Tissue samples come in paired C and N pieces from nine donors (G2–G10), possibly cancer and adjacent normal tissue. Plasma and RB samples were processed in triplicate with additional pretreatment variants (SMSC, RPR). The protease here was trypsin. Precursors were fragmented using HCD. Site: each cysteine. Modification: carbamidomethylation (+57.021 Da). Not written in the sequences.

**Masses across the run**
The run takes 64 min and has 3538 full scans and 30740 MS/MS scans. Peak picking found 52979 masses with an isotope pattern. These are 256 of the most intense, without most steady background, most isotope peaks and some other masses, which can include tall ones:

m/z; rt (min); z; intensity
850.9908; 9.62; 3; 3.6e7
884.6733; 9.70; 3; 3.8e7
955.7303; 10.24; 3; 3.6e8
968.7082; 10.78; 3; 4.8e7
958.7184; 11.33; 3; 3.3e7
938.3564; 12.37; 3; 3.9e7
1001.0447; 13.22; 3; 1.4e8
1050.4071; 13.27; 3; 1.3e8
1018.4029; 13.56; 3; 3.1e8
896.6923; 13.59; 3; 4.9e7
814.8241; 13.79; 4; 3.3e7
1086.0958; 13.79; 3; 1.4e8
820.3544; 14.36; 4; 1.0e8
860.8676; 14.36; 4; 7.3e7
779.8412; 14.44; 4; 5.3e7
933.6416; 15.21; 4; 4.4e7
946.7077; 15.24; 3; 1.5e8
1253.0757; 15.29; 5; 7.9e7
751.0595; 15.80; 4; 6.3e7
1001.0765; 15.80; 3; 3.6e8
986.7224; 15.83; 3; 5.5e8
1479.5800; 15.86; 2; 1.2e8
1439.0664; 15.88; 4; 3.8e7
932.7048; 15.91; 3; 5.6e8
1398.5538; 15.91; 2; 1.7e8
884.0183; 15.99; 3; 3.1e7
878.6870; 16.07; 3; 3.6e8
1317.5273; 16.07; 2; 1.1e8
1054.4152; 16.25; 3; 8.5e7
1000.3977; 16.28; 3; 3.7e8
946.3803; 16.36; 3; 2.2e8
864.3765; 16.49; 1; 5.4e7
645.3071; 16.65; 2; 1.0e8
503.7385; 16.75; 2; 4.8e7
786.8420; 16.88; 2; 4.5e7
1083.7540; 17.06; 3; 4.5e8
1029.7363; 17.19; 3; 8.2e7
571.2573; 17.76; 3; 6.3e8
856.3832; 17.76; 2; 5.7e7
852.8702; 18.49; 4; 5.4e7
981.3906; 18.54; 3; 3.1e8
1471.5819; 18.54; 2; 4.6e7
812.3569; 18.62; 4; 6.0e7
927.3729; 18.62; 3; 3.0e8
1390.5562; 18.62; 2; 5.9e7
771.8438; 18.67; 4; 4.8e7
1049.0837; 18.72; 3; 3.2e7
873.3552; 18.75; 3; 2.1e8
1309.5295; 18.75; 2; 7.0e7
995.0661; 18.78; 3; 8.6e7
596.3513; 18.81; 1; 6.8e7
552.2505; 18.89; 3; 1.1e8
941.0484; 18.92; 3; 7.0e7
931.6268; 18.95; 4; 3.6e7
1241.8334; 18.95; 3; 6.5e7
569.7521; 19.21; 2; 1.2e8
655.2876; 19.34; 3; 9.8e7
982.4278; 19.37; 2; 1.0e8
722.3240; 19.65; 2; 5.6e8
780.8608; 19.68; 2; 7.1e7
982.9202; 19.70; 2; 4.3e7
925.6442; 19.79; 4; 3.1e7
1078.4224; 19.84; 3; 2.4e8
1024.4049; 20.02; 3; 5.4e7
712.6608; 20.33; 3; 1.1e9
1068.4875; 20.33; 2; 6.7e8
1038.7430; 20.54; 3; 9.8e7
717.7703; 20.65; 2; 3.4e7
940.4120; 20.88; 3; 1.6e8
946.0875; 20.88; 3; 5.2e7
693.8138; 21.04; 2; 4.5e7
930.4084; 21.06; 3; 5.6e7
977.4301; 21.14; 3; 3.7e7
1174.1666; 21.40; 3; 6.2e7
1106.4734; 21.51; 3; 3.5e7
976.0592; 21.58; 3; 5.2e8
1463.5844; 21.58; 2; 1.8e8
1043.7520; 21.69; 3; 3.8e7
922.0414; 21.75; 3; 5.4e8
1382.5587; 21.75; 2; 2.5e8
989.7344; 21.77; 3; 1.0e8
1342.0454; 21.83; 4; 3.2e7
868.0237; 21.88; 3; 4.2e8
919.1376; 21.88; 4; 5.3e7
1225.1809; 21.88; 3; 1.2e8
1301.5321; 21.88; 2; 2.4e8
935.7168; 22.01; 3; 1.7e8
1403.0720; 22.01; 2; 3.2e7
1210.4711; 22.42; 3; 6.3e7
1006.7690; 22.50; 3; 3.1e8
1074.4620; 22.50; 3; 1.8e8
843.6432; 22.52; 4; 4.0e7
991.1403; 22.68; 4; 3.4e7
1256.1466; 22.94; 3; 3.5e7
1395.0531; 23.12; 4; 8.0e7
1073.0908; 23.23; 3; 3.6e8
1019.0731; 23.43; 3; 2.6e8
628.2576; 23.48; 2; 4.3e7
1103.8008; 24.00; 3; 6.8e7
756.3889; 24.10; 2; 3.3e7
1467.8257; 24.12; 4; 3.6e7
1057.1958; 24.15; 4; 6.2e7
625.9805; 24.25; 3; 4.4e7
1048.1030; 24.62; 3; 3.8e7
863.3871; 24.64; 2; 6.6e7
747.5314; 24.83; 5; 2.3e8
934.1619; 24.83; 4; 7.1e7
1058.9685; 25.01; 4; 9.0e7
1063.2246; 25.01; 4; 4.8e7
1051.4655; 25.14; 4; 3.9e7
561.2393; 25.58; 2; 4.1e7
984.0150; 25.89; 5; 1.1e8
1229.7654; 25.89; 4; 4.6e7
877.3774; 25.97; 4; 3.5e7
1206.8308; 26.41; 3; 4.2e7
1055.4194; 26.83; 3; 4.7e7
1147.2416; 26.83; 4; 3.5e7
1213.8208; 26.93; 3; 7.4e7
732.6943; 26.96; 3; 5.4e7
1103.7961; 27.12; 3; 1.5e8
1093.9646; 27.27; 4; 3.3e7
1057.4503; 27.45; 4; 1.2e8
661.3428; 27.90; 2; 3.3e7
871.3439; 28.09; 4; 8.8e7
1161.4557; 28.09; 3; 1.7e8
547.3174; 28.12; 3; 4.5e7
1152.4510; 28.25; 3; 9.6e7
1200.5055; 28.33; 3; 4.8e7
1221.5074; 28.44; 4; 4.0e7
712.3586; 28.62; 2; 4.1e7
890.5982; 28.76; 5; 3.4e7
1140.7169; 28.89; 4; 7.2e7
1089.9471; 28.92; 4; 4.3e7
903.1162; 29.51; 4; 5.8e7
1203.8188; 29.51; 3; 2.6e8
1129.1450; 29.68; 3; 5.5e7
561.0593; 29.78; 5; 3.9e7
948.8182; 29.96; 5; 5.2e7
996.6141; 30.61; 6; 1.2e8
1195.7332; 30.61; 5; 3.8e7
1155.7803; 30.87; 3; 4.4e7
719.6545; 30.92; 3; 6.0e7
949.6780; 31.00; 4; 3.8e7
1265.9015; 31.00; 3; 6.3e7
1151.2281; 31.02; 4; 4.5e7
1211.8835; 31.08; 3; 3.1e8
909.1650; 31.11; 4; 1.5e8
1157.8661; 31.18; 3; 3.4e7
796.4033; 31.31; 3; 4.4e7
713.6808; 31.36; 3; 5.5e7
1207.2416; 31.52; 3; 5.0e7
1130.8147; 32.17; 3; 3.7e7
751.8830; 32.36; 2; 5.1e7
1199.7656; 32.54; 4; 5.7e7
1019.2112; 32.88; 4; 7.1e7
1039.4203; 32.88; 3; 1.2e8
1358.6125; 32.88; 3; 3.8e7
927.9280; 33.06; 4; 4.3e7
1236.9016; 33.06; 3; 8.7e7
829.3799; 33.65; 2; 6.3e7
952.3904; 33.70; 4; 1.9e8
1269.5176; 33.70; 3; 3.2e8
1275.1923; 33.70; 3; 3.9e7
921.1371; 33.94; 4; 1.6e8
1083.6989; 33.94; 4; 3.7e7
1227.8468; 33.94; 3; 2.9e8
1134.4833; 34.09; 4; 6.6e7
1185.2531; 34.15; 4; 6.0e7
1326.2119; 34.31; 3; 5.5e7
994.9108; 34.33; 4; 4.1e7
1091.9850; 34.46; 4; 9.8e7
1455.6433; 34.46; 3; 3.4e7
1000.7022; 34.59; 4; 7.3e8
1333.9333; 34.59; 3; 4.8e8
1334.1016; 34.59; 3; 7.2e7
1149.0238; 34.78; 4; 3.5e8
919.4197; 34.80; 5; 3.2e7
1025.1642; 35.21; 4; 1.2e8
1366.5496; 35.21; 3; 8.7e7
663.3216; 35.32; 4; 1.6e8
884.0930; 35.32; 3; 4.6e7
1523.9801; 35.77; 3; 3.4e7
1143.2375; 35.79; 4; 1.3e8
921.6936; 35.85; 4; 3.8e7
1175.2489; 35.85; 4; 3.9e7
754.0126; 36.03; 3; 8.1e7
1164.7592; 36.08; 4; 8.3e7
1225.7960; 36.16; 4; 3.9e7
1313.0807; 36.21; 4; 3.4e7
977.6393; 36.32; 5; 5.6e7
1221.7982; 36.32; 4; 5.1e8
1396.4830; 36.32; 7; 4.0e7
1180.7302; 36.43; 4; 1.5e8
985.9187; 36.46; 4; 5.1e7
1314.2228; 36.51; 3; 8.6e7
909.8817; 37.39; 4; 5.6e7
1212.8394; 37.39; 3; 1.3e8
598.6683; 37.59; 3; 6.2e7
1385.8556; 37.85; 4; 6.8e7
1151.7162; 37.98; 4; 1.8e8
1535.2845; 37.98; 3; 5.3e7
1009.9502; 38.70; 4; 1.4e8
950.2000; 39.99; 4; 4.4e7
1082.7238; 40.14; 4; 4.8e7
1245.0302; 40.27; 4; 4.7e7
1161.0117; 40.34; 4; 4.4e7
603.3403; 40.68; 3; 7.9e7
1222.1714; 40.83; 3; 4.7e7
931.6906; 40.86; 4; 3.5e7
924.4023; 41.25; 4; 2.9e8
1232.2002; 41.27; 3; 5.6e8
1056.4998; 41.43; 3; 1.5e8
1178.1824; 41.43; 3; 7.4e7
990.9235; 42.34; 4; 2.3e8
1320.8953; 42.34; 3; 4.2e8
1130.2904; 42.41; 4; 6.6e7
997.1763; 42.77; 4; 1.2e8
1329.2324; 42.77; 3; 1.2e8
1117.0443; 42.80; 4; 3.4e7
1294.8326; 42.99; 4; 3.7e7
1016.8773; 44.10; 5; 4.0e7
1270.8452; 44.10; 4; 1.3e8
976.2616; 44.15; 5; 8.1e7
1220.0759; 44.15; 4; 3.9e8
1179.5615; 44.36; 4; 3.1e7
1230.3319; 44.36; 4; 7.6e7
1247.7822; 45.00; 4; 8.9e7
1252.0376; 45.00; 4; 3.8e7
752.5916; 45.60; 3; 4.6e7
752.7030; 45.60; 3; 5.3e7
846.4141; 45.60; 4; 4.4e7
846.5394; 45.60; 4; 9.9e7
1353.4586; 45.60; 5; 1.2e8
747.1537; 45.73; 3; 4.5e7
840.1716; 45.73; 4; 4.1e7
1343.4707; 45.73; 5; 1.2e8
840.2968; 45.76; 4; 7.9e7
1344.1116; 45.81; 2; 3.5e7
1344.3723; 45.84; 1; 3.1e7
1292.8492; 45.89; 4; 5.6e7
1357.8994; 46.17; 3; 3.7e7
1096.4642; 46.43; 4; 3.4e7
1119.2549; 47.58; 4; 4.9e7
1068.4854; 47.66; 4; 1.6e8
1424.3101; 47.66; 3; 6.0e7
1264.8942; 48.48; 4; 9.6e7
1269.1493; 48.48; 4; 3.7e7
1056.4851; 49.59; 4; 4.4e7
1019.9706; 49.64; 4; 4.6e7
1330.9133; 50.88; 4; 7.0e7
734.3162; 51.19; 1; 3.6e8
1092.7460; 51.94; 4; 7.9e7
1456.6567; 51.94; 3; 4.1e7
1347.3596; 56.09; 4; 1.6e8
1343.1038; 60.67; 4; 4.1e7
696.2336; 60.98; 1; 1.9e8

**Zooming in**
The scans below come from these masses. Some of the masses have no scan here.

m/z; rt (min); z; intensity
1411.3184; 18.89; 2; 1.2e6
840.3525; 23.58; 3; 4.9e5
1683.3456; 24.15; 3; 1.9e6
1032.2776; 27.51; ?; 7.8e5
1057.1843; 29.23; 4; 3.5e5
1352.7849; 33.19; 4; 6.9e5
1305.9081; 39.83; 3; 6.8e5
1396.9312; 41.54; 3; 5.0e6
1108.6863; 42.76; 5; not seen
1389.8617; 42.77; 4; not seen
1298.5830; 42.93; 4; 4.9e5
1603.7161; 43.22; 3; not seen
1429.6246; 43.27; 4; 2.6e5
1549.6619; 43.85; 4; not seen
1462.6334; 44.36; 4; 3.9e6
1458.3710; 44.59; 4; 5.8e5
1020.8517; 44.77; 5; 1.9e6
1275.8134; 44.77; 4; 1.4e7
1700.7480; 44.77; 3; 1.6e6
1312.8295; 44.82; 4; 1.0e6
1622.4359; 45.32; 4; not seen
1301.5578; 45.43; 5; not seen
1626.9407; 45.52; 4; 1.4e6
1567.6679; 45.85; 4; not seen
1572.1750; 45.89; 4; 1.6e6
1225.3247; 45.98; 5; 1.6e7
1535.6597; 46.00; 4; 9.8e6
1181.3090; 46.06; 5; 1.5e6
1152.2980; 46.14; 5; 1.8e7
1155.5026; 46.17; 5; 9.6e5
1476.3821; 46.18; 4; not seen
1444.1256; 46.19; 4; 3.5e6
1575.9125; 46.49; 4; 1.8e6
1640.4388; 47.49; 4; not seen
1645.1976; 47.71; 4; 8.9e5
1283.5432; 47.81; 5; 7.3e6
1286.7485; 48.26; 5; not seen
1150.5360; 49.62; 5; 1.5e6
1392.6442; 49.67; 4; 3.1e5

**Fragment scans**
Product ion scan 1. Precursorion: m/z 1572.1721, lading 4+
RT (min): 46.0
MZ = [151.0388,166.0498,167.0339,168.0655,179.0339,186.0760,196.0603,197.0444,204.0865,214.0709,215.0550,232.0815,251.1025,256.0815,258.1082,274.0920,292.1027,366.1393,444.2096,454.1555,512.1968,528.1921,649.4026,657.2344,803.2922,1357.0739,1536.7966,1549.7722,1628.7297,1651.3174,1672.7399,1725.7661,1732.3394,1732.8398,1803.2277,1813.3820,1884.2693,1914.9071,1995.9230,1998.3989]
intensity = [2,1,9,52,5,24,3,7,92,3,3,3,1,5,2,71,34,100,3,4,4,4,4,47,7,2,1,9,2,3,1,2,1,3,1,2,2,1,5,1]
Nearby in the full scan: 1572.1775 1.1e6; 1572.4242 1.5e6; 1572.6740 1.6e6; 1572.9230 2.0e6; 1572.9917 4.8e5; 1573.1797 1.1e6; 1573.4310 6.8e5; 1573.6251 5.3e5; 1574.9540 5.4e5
Identified fragments: none
Peptide call: unassigned

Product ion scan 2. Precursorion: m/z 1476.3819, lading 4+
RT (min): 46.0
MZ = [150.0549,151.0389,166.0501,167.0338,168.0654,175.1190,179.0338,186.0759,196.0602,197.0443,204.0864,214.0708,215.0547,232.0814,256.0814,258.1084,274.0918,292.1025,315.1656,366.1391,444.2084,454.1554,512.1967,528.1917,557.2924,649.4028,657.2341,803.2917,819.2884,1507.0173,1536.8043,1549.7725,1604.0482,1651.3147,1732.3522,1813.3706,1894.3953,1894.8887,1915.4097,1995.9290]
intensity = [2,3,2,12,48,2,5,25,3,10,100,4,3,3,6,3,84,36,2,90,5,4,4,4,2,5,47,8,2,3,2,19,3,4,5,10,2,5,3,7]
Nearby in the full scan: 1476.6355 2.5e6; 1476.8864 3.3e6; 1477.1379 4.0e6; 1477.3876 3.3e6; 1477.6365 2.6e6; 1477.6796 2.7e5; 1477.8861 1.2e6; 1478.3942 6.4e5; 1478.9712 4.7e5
Identified fragments:
175.1190,y1 +R
649.4028,y5
315.1656,b3 +SVQ
444.2084,b4 +E
557.2924,b5 +I
168.0654,HexNAc-2H2O oxonium
186.0759,HexNAc-H2O oxonium
204.0864,HexNAc oxonium
274.0918,NeuAc-H2O oxonium
292.1025,NeuAc oxonium
366.1391,HexHexNAc oxonium
512.1967,HexHexNAcFuc oxonium
528.1917,Hex2HexNAc oxonium
657.2341,HexHexNAcNeuAc oxonium
1549.7725,Y1++
1651.3147,Y2++
1813.3706,Y4++
1894.3953,Y5++
258.1084,int QE
1894.8887,Y5++ iso1
Peptide call: SVQEIQATFFYFTPN(HexNAc5Hex6Fuc1NeuAc3)KTEDTIFLR (0.90)

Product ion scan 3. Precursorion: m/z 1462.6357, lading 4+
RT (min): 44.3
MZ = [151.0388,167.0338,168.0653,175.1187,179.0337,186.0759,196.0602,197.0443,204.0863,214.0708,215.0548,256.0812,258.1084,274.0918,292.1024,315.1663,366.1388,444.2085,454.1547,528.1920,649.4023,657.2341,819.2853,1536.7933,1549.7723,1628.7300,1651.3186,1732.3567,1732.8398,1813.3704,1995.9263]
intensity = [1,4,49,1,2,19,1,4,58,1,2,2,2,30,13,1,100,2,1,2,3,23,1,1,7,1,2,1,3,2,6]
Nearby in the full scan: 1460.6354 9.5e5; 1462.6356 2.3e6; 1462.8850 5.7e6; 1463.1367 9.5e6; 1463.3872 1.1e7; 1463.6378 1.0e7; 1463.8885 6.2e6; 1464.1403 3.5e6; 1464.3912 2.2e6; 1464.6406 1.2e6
Identified fragments: none
Peptide call: none found

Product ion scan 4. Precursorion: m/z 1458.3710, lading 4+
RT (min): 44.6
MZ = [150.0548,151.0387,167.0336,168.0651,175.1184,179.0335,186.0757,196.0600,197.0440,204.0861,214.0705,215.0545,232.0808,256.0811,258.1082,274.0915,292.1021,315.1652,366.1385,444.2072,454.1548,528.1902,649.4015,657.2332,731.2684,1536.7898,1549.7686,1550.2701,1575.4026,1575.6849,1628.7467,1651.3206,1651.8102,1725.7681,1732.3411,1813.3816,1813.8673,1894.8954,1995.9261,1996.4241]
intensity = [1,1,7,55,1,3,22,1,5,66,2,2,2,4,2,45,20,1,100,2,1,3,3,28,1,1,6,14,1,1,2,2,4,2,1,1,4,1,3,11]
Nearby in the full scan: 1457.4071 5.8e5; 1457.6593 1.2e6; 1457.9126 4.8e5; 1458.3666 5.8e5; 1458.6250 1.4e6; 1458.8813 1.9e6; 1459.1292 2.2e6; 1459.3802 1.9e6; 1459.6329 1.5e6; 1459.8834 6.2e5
Identified fragments: none
Peptide call: unknown

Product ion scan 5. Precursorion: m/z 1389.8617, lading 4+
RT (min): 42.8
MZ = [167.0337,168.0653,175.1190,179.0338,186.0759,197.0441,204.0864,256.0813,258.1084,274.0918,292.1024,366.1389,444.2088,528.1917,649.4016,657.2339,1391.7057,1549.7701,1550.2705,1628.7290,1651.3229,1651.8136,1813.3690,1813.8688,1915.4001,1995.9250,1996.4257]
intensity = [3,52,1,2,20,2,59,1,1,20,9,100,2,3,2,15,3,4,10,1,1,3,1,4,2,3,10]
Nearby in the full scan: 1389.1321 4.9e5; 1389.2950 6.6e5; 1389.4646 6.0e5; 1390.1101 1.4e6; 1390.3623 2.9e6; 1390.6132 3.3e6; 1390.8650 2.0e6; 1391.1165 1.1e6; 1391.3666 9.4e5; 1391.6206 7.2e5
Identified fragments: none
Peptide call: not identified

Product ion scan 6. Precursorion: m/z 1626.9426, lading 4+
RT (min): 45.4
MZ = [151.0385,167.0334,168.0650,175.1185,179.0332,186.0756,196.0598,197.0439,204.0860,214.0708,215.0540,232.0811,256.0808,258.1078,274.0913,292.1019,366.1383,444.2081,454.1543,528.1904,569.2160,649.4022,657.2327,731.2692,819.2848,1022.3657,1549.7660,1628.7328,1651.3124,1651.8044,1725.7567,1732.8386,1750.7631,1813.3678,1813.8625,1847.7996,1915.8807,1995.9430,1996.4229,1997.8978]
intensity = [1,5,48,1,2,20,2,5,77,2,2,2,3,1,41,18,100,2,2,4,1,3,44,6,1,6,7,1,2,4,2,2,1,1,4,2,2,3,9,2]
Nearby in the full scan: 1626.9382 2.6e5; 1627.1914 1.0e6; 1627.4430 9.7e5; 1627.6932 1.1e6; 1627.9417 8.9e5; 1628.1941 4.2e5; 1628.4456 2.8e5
Identified fragments: none
Peptide call: none found

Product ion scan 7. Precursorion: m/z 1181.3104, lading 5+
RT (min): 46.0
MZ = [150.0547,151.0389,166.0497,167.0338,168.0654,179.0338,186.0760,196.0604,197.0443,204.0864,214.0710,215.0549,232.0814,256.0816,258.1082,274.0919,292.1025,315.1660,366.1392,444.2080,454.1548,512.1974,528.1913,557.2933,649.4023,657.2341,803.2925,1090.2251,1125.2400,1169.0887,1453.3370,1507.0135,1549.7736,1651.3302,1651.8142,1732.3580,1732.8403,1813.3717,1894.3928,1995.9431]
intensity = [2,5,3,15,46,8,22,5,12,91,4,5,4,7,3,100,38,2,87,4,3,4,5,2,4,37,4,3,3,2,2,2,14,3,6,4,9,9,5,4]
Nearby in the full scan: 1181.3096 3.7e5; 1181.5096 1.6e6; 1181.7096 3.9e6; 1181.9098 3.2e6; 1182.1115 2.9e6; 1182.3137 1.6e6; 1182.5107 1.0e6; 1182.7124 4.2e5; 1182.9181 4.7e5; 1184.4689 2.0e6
Identified fragments: none
Peptide call: unassigned

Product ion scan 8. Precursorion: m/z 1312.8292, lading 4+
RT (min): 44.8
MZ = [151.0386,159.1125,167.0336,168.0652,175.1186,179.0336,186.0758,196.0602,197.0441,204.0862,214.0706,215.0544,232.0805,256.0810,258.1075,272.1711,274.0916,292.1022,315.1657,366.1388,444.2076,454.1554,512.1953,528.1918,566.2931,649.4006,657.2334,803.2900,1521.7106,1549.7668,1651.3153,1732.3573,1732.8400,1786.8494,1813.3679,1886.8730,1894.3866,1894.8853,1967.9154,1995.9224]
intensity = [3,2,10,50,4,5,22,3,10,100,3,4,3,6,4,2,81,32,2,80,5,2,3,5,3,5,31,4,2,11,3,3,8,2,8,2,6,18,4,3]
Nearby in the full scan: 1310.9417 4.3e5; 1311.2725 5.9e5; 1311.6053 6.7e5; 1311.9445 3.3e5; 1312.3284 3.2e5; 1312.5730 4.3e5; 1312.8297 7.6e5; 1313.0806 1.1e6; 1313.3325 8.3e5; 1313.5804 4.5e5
Identified fragments: none
Peptide call: no confident match

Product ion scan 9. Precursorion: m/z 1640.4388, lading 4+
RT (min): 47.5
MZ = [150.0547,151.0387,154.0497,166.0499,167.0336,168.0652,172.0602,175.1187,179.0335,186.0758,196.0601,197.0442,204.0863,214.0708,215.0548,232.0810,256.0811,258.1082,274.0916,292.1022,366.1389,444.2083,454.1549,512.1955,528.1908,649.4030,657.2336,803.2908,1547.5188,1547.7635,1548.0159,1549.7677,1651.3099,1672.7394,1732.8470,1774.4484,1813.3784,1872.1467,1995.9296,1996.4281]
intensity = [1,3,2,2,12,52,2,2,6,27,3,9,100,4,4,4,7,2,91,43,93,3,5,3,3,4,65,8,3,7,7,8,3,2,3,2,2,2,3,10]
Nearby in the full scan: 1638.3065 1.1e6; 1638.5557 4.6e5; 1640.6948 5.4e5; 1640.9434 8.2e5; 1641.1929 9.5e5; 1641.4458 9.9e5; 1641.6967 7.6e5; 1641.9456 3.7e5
Identified fragments: none
Peptide call: none found

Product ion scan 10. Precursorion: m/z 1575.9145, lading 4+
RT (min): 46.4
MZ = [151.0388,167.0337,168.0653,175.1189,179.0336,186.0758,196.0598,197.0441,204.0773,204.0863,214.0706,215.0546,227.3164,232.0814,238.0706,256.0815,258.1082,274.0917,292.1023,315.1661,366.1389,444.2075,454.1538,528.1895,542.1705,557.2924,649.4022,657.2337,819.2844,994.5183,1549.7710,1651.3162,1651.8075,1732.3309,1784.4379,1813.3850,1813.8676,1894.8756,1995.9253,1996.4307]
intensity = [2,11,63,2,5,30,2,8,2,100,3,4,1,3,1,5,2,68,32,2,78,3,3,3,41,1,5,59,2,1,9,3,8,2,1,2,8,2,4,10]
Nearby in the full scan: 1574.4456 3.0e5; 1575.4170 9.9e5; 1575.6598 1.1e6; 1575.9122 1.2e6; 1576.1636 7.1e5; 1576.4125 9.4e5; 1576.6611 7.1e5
Identified fragments:
175.1189,y1 +R
649.4022,y5
994.5183,y8 +TED
315.1661,b3 +SVQ
444.2075,b4 +E
557.2924,b5 +I
168.0653,HexNAc-2H2O oxonium
186.0758,HexNAc-H2O oxonium
204.0863,HexNAc oxonium
274.0917,NeuAc-H2O oxonium
292.1023,NeuAc oxonium
366.1389,HexHexNAc oxonium
528.1895,Hex2HexNAc oxonium
657.2337,HexHexNAcNeuAc oxonium
1549.7710,Y1++
1651.3162,Y2++
1732.3309,Y3++
258.1082,int QE
1651.8075,Y2++ iso1
Peptide call: SVQEIQATFFYFTPNKTEDTIFLR plus an N-glycan near 3405 Da; its composition is open (0.90)

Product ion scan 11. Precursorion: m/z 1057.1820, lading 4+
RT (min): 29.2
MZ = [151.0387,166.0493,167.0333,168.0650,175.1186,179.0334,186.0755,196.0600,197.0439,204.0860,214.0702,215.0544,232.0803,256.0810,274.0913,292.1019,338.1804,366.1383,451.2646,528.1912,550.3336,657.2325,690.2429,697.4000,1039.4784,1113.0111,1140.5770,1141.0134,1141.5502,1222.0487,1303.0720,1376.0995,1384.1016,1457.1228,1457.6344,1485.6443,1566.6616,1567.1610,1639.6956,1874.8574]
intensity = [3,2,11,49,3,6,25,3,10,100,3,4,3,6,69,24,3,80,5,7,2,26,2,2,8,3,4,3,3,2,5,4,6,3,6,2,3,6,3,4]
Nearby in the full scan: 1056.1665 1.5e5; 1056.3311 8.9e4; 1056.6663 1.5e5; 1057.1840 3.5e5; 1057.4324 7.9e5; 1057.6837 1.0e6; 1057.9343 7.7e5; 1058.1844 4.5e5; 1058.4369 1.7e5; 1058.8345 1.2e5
Identified fragments:
175.1186,y1 +R
338.1804,y2 +Y
451.2646,y3 +L
550.3336,y4 +V
697.4000,y5 +F
1140.5770,y9
168.0650,HexNAc-2H2O oxonium
186.0755,HexNAc-H2O oxonium
204.0860,HexNAc oxonium
274.0913,NeuAc-H2O oxonium
292.1019,NeuAc oxonium
366.1383,HexHexNAc oxonium
528.1912,Hex2HexNAc oxonium
657.2325,HexHexNAcNeuAc oxonium
1039.4784,Y1++
1141.0134,Y2++
1222.0487,Y3++
1303.0720,Y4++
1384.1016,Y5++
1874.8574,Y0
Peptide call: YNSQN(HexNAc4Hex5Fuc1NeuAc2)QSNNQFVLYR (0.90)

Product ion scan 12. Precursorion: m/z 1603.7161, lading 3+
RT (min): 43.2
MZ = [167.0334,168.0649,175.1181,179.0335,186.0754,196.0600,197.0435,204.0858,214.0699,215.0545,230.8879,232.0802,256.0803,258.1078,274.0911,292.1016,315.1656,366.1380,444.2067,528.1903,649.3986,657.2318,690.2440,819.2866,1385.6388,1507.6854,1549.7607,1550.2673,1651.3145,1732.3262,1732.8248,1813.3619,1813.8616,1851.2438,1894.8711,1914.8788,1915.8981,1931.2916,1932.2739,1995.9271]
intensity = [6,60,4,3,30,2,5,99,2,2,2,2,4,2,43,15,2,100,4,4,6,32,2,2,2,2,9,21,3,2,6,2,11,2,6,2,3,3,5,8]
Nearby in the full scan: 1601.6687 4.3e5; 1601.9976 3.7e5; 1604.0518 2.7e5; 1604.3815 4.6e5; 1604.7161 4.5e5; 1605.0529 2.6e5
Identified fragments: none
Peptide call: none found

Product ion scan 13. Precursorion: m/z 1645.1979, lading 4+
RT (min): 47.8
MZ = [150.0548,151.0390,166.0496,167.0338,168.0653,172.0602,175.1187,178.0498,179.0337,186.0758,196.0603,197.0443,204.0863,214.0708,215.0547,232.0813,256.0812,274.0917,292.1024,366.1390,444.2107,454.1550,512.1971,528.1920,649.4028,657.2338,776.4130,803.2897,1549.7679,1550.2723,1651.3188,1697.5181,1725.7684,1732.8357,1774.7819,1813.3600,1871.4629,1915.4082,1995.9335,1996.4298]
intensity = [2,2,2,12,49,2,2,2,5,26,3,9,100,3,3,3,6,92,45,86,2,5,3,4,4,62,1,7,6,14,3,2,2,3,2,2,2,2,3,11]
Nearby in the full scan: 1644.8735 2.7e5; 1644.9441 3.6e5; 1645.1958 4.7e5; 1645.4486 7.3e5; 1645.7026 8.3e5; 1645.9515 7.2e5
Identified fragments: none
Peptide call: none found

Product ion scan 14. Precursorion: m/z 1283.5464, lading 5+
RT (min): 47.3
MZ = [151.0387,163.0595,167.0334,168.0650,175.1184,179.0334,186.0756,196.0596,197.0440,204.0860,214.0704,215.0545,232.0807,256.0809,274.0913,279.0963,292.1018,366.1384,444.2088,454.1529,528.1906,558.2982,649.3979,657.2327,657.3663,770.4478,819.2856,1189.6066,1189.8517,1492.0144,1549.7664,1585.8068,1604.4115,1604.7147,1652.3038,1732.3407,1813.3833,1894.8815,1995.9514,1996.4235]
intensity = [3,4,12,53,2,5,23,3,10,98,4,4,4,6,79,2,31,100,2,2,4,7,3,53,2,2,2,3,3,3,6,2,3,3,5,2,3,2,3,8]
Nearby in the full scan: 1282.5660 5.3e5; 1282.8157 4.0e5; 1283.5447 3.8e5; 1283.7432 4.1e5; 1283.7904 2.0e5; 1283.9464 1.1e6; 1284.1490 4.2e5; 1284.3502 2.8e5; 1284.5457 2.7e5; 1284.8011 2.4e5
Identified fragments: none
Peptide call: unidentified

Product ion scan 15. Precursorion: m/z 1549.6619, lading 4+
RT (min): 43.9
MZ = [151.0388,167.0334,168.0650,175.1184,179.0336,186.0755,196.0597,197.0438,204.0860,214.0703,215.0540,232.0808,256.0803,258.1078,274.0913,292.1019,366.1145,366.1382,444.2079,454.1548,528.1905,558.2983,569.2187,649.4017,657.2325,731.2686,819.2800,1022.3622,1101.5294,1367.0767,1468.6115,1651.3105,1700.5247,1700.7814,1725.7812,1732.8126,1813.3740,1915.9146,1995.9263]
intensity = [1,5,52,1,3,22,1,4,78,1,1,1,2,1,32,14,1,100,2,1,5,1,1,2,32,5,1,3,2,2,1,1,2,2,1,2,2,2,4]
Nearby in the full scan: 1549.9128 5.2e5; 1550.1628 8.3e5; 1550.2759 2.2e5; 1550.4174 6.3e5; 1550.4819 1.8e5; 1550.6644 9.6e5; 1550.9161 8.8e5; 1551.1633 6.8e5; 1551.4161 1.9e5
Identified fragments: none
Peptide call: not identified

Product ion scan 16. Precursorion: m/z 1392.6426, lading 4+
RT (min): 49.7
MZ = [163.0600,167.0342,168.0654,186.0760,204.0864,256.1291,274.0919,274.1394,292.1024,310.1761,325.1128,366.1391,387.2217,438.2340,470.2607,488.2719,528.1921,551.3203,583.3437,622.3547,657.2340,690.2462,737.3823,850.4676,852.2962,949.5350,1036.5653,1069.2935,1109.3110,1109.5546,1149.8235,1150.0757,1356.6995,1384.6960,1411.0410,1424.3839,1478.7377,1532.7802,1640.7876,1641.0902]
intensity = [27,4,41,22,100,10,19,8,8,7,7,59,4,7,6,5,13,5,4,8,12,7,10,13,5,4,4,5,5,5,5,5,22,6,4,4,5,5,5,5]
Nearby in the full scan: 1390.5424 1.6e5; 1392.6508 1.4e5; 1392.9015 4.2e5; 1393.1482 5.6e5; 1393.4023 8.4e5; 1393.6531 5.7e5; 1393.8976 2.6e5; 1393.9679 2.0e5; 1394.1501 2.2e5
Identified fragments:
310.1761,y2 +YK
438.2340,y3 +Q
551.3203,y4 +L
622.3547,y5 +A
737.3823,y6 +D
850.4676,y7 +I
949.5350,y8 +V
1036.5653,y9 +S
1384.6960,y13
274.1394,b3 +SSV
387.2217,b4 +I
488.2719,b5 +T
256.1291,b3-H2O
470.2607,b5-H2O
583.3437,b6-H2O
168.0654,HexNAc-2H2O oxonium
186.0760,HexNAc-H2O oxonium
204.0864,HexNAc oxonium
366.1391,HexHexNAc oxonium
528.1921,Hex2HexNAc oxonium
1356.6995,Y1+++
1424.3839,Y2+++
Peptide call: SSVITLNTNAELFNQSDIVAHLLSSSSSVIDALQYK, glycosylated (about 1703 Da of glycan, composition uncertain) (0.90)

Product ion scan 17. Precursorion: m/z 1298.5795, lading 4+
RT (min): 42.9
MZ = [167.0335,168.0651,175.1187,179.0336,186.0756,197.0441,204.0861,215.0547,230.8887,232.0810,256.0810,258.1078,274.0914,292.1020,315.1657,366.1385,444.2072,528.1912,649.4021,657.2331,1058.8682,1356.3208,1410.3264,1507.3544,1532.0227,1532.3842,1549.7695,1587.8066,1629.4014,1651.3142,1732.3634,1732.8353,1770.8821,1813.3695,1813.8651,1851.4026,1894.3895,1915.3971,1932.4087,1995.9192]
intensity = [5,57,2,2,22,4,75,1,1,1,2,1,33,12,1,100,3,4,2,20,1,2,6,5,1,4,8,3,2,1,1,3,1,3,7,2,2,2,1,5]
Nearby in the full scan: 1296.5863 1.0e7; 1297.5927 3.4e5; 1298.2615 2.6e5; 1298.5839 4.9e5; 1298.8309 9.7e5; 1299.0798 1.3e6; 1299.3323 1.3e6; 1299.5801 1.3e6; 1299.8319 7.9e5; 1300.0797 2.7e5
Identified fragments: none
Peptide call: unidentified

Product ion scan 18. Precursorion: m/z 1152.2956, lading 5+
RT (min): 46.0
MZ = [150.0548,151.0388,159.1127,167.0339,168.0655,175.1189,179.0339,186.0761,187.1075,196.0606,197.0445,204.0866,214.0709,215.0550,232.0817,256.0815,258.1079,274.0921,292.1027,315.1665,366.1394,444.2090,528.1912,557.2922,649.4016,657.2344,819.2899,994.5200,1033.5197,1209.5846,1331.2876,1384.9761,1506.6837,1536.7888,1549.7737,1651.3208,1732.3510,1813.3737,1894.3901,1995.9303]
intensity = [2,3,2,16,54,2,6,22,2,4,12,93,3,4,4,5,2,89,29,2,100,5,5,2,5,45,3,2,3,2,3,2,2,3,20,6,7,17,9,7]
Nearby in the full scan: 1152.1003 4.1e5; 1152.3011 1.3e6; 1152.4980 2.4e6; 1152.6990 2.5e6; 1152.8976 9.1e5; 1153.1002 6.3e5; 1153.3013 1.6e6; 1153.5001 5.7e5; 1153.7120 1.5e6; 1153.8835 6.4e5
Identified fragments:
175.1189,y1 +R
649.4016,y5
994.5200,y8 +TED
187.1075,b2 +SV
315.1665,b3 +Q
444.2090,b4 +E
557.2922,b5 +I
159.1127,a2
168.0655,HexNAc-2H2O oxonium
186.0761,HexNAc-H2O oxonium
204.0866,HexNAc oxonium
274.0921,NeuAc-H2O oxonium
292.1027,NeuAc oxonium
366.1394,HexHexNAc oxonium
528.1912,Hex2HexNAc oxonium
657.2344,HexHexNAcNeuAc oxonium
1033.5197,Y1+++
1549.7737,Y1++
1651.3208,Y2++
1732.3510,Y3++
1813.3737,Y4++
1894.3901,Y5++
258.1079,int QE
Peptide call: SVQEIQATFFYFTPN(HexNAc5Hex6NeuAc3)KTEDTIFLR with an M+1 precursor (0.90)

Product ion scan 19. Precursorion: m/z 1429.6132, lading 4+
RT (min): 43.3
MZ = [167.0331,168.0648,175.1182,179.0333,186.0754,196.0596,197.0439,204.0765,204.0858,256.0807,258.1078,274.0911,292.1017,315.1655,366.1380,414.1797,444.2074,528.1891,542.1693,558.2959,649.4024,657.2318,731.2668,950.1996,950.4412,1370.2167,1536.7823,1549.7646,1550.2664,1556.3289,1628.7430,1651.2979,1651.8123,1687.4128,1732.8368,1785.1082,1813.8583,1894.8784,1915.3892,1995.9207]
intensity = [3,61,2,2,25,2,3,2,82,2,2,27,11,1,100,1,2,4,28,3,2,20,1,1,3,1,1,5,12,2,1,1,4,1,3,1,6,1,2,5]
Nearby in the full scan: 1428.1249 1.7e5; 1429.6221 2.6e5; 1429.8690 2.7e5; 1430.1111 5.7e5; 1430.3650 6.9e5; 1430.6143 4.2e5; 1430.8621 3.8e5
Identified fragments: none
Peptide call: unknown

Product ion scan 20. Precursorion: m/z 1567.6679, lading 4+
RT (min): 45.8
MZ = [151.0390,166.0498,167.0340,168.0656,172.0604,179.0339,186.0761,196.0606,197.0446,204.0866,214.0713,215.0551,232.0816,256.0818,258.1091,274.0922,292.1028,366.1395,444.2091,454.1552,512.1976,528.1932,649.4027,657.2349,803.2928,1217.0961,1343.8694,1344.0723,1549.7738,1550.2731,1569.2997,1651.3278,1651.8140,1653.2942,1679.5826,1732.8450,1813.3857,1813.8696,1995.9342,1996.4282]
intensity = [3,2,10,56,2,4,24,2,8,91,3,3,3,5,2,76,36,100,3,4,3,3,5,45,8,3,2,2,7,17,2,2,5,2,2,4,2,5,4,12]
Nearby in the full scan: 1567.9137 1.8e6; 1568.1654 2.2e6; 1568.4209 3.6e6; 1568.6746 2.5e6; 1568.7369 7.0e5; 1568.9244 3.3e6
Identified fragments: none
Peptide call: unassigned

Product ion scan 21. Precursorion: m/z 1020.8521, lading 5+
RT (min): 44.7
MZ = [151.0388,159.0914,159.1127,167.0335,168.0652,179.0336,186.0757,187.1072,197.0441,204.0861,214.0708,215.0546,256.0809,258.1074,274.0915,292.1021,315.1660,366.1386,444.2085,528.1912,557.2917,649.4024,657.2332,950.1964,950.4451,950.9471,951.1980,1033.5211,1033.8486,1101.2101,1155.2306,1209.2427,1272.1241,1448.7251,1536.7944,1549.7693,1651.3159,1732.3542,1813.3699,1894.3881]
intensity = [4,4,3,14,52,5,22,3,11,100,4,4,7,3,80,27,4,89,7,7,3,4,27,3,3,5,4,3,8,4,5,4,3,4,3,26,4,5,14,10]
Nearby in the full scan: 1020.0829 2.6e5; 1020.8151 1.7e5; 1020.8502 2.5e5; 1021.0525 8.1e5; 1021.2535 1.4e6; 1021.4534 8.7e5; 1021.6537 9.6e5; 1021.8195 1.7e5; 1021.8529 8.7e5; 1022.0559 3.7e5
Identified fragments:
649.4024,y5
187.1072,b2 +SV
315.1660,b3 +Q
444.2085,b4 +E
557.2917,b5 +I
159.1127,a2
168.0652,HexNAc-2H2O oxonium
186.0757,HexNAc-H2O oxonium
204.0861,HexNAc oxonium
274.0915,NeuAc-H2O oxonium
292.1021,NeuAc oxonium
366.1386,HexHexNAc oxonium
528.1912,Hex2HexNAc oxonium
657.2332,HexHexNAcNeuAc oxonium
1033.5211,Y1+++
1101.2101,Y2+++
1155.2306,Y3+++
1209.2427,Y4+++
1549.7693,Y1++
1651.3159,Y2++
1813.3699,Y4++
1894.3881,Y5++
258.1074,int QE
1033.8486,Y1+++ iso1
Peptide call: SVQEIQATFFYFTPN(HexNAc4Hex5NeuAc2)KTEDTIFLR (0.90)

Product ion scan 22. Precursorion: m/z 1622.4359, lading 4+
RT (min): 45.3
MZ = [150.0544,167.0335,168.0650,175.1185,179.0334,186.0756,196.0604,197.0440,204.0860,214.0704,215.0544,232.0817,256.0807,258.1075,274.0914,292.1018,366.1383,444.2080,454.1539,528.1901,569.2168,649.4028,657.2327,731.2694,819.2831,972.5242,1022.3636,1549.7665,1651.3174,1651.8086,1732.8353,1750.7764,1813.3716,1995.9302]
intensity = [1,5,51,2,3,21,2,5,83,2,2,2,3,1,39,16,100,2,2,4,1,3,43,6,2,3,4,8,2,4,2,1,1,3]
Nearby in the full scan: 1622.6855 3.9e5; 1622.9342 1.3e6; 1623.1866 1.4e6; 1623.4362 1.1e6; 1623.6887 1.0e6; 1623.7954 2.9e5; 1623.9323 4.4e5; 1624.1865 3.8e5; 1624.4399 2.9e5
Identified fragments: none
Peptide call: not identified

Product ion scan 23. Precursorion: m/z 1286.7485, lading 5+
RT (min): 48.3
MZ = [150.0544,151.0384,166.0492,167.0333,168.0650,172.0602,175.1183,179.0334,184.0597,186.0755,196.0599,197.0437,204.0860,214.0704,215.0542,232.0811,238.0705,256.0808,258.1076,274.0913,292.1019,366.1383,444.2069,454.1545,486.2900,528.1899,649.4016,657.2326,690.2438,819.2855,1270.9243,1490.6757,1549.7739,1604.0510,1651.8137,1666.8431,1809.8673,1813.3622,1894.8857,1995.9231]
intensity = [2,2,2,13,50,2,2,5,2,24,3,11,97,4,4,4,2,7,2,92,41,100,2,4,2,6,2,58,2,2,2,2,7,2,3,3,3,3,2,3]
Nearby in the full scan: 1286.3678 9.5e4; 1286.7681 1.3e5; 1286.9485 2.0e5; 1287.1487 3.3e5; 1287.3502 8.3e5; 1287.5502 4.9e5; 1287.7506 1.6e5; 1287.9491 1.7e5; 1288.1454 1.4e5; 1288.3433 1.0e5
Identified fragments: none
Peptide call: not identified

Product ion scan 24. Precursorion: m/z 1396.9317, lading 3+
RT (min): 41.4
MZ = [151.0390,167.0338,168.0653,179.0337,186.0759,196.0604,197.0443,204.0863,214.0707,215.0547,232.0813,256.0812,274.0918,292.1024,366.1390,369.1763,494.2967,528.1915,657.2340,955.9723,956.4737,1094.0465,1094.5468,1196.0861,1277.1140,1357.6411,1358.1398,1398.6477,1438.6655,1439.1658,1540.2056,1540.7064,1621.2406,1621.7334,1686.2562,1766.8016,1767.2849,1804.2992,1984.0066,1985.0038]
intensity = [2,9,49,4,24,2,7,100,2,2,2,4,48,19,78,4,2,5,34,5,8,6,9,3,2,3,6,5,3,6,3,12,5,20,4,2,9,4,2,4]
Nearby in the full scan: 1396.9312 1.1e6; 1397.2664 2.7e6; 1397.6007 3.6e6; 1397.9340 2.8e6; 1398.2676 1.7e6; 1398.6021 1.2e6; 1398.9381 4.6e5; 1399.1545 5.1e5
Identified fragments: none
Peptide call: no reliable match

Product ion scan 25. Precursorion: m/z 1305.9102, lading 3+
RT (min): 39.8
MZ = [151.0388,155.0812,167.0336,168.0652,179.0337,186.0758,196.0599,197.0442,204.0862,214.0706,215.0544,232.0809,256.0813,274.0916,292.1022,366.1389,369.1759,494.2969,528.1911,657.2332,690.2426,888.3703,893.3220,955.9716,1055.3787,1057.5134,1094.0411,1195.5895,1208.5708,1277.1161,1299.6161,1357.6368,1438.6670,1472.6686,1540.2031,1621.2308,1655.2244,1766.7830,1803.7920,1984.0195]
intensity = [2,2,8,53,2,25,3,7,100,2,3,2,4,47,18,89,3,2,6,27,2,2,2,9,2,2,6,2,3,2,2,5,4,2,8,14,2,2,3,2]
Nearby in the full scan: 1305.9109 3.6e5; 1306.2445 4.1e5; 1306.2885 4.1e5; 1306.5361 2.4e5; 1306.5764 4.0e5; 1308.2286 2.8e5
Identified fragments: none
Peptide call: none found

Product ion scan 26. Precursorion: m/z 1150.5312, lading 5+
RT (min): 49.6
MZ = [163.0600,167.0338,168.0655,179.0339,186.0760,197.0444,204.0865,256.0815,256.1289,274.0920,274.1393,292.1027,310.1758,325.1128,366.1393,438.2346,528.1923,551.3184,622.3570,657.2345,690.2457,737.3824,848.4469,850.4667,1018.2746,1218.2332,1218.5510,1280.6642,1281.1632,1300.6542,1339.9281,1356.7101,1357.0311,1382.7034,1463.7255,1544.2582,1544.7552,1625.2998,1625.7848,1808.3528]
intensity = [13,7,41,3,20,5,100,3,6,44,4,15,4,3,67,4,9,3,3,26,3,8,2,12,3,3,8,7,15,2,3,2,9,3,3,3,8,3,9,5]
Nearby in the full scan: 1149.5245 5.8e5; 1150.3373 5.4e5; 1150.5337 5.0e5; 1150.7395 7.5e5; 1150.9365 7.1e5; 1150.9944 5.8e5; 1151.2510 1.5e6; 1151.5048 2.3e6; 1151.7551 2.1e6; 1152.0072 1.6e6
Identified fragments: none
Peptide call: not identified

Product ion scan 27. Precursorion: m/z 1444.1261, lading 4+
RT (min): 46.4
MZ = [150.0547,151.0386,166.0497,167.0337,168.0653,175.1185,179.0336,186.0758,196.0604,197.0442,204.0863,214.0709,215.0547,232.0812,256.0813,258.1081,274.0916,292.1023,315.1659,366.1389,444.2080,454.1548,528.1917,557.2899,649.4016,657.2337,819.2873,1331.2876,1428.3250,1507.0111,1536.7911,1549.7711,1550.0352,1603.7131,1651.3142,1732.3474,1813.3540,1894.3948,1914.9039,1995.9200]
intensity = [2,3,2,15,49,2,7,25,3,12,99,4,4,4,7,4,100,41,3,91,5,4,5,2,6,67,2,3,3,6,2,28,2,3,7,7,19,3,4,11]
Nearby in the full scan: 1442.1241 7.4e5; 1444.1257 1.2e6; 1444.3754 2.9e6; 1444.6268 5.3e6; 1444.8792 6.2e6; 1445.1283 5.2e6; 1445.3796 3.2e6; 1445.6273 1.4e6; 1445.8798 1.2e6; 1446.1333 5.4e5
Identified fragments:
175.1185,y1 +R
649.4016,y5
315.1659,b3 +SVQ
444.2080,b4 +E
557.2899,b5 +I
168.0653,HexNAc-2H2O oxonium
186.0758,HexNAc-H2O oxonium
204.0863,HexNAc oxonium
274.0916,NeuAc-H2O oxonium
292.1023,NeuAc oxonium
366.1389,HexHexNAc oxonium
528.1917,Hex2HexNAc oxonium
657.2337,HexHexNAcNeuAc oxonium
1549.7711,Y1++
1651.3142,Y2++
1732.3474,Y3++
1813.3540,Y4++
1894.3948,Y5++
258.1081,int QE
Peptide call: SVQEIQATFFYFTPNKTEDTIFLR plus an N-glycan near 2878 Da; its composition is open (0.90)

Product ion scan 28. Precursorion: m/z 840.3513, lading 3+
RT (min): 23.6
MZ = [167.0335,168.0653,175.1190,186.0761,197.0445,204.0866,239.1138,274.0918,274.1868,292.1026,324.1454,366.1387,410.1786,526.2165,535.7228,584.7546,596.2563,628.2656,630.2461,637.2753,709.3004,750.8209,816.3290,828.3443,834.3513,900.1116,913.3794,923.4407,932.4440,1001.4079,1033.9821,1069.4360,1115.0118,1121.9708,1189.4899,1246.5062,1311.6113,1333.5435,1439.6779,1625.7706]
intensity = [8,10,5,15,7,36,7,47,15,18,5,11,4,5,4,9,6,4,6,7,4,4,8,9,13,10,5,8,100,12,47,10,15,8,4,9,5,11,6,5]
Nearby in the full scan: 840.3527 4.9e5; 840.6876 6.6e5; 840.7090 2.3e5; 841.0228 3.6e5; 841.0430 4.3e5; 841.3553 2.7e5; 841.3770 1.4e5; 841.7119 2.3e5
Identified fragments:
834.3513,b18++
1121.9708,b25++
Peptide call: SGNFGGSRNMGGPYGGGNYGPGGSGGSGG (0.60)

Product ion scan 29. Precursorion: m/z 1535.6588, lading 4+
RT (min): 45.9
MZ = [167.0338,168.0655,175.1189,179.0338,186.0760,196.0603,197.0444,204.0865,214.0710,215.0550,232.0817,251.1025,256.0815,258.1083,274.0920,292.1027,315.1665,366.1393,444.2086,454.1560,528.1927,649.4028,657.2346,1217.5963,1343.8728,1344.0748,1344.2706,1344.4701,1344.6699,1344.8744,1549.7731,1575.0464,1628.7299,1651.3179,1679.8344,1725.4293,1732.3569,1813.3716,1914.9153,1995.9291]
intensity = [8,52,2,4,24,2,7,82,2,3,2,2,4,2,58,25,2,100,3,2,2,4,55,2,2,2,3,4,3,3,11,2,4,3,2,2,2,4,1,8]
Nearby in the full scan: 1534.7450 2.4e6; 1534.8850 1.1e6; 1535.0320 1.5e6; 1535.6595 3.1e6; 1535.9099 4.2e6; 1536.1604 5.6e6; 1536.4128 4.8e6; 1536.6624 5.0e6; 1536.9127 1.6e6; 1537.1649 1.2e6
Identified fragments: none
Peptide call: no confident match

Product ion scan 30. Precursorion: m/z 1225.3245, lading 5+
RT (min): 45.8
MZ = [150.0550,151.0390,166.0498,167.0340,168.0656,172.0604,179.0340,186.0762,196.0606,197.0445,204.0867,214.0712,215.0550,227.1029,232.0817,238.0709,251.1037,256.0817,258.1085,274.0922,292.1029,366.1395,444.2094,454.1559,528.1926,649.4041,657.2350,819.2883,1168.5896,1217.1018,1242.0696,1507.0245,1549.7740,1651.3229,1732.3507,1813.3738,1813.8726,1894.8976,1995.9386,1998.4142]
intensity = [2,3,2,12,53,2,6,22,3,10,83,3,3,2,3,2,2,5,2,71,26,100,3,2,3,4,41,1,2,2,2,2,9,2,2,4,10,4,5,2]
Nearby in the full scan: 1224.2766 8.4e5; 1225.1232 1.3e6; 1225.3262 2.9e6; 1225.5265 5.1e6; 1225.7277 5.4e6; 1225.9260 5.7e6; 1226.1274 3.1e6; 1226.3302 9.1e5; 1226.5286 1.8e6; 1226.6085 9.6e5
Identified fragments: none
Peptide call: no peptide assigned

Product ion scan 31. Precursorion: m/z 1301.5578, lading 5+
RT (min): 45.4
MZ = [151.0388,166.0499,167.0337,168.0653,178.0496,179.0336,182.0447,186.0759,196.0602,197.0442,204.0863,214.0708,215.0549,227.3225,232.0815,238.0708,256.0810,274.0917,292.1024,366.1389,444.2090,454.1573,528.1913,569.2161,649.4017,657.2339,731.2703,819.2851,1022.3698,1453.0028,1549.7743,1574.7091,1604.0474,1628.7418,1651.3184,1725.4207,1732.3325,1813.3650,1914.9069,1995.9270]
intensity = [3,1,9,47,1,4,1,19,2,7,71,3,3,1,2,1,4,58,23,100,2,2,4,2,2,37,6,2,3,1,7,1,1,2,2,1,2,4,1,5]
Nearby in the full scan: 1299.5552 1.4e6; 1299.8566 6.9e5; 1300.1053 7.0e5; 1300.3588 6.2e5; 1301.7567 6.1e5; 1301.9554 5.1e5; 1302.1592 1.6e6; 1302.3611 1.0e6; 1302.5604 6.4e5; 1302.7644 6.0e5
Identified fragments: none
Peptide call: no peptide assigned

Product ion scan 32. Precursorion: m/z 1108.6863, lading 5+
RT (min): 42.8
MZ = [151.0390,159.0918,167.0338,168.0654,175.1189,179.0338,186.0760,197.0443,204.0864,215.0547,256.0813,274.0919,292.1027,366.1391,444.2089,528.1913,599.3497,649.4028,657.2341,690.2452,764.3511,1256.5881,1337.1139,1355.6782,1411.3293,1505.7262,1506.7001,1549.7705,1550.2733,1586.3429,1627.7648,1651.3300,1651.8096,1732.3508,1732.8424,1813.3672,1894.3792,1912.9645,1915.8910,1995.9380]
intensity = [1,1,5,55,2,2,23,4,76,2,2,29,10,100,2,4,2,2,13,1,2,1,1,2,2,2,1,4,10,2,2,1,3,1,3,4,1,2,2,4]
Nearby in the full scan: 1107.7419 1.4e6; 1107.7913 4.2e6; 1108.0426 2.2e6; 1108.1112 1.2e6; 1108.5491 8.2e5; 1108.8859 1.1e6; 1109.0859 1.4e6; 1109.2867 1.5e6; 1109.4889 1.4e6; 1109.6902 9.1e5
Identified fragments: none
Peptide call: none found

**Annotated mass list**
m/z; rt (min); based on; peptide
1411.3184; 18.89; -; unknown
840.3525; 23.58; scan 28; SGNFGGSRNMGGPYGGGNYGPGGSGGSGG (uncertain)
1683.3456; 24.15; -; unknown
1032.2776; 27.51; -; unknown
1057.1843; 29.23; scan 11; YNSQN(HexNAc4Hex5Fuc1NeuAc2)QSNNQFVLYR
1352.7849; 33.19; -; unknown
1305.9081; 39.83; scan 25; unknown
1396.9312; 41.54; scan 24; unknown
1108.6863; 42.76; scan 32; unknown
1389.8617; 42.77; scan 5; unknown
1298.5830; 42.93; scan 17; unknown
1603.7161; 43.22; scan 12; unknown
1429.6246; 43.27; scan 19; unknown
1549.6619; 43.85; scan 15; unknown
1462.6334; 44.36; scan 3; unknown
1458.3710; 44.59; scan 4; unknown
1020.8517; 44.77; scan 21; SVQEIQATFFYFTPN(HexNAc4Hex5NeuAc2)KTEDTIFLR
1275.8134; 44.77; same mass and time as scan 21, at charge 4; SVQEIQATFFYFTPN(HexNAc4Hex5NeuAc2)KTEDTIFLR
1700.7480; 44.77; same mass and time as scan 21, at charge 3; SVQEIQATFFYFTPN(HexNAc4Hex5NeuAc2)KTEDTIFLR
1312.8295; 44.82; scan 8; unknown
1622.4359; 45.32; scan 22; unknown
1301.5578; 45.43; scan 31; unknown
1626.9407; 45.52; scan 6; unknown
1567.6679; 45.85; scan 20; unknown
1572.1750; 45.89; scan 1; unknown
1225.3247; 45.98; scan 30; unknown
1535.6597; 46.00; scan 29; unknown
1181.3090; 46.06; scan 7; unknown
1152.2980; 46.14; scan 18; SVQEIQATFFYFTPN(HexNAc5Hex6NeuAc3)KTEDTIFLR with an M+1 precursor
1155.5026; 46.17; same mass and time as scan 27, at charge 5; SVQEIQATFFYFTPNKTEDTIFLR, glycosylated (about 2878 Da of glycan, composition uncertain)
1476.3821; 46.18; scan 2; SVQEIQATFFYFTPN(HexNAc5Hex6Fuc1NeuAc3)KTEDTIFLR
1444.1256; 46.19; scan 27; SVQEIQATFFYFTPNKTEDTIFLR with an N-glycan of about 2878 Da, composition not settled
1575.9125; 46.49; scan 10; SVQEIQATFFYFTPNKTEDTIFLR carrying about 3405 Da of N-glycan of unsettled composition
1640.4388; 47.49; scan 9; unknown
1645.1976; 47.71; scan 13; unknown
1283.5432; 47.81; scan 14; unknown
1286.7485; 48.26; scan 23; unknown
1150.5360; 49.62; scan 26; unknown
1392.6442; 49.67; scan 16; SSVITLNTNAELFNQSDIVAHLLSSSSSVIDALQYK, glycosylated (about 1703 Da of glycan, composition uncertain)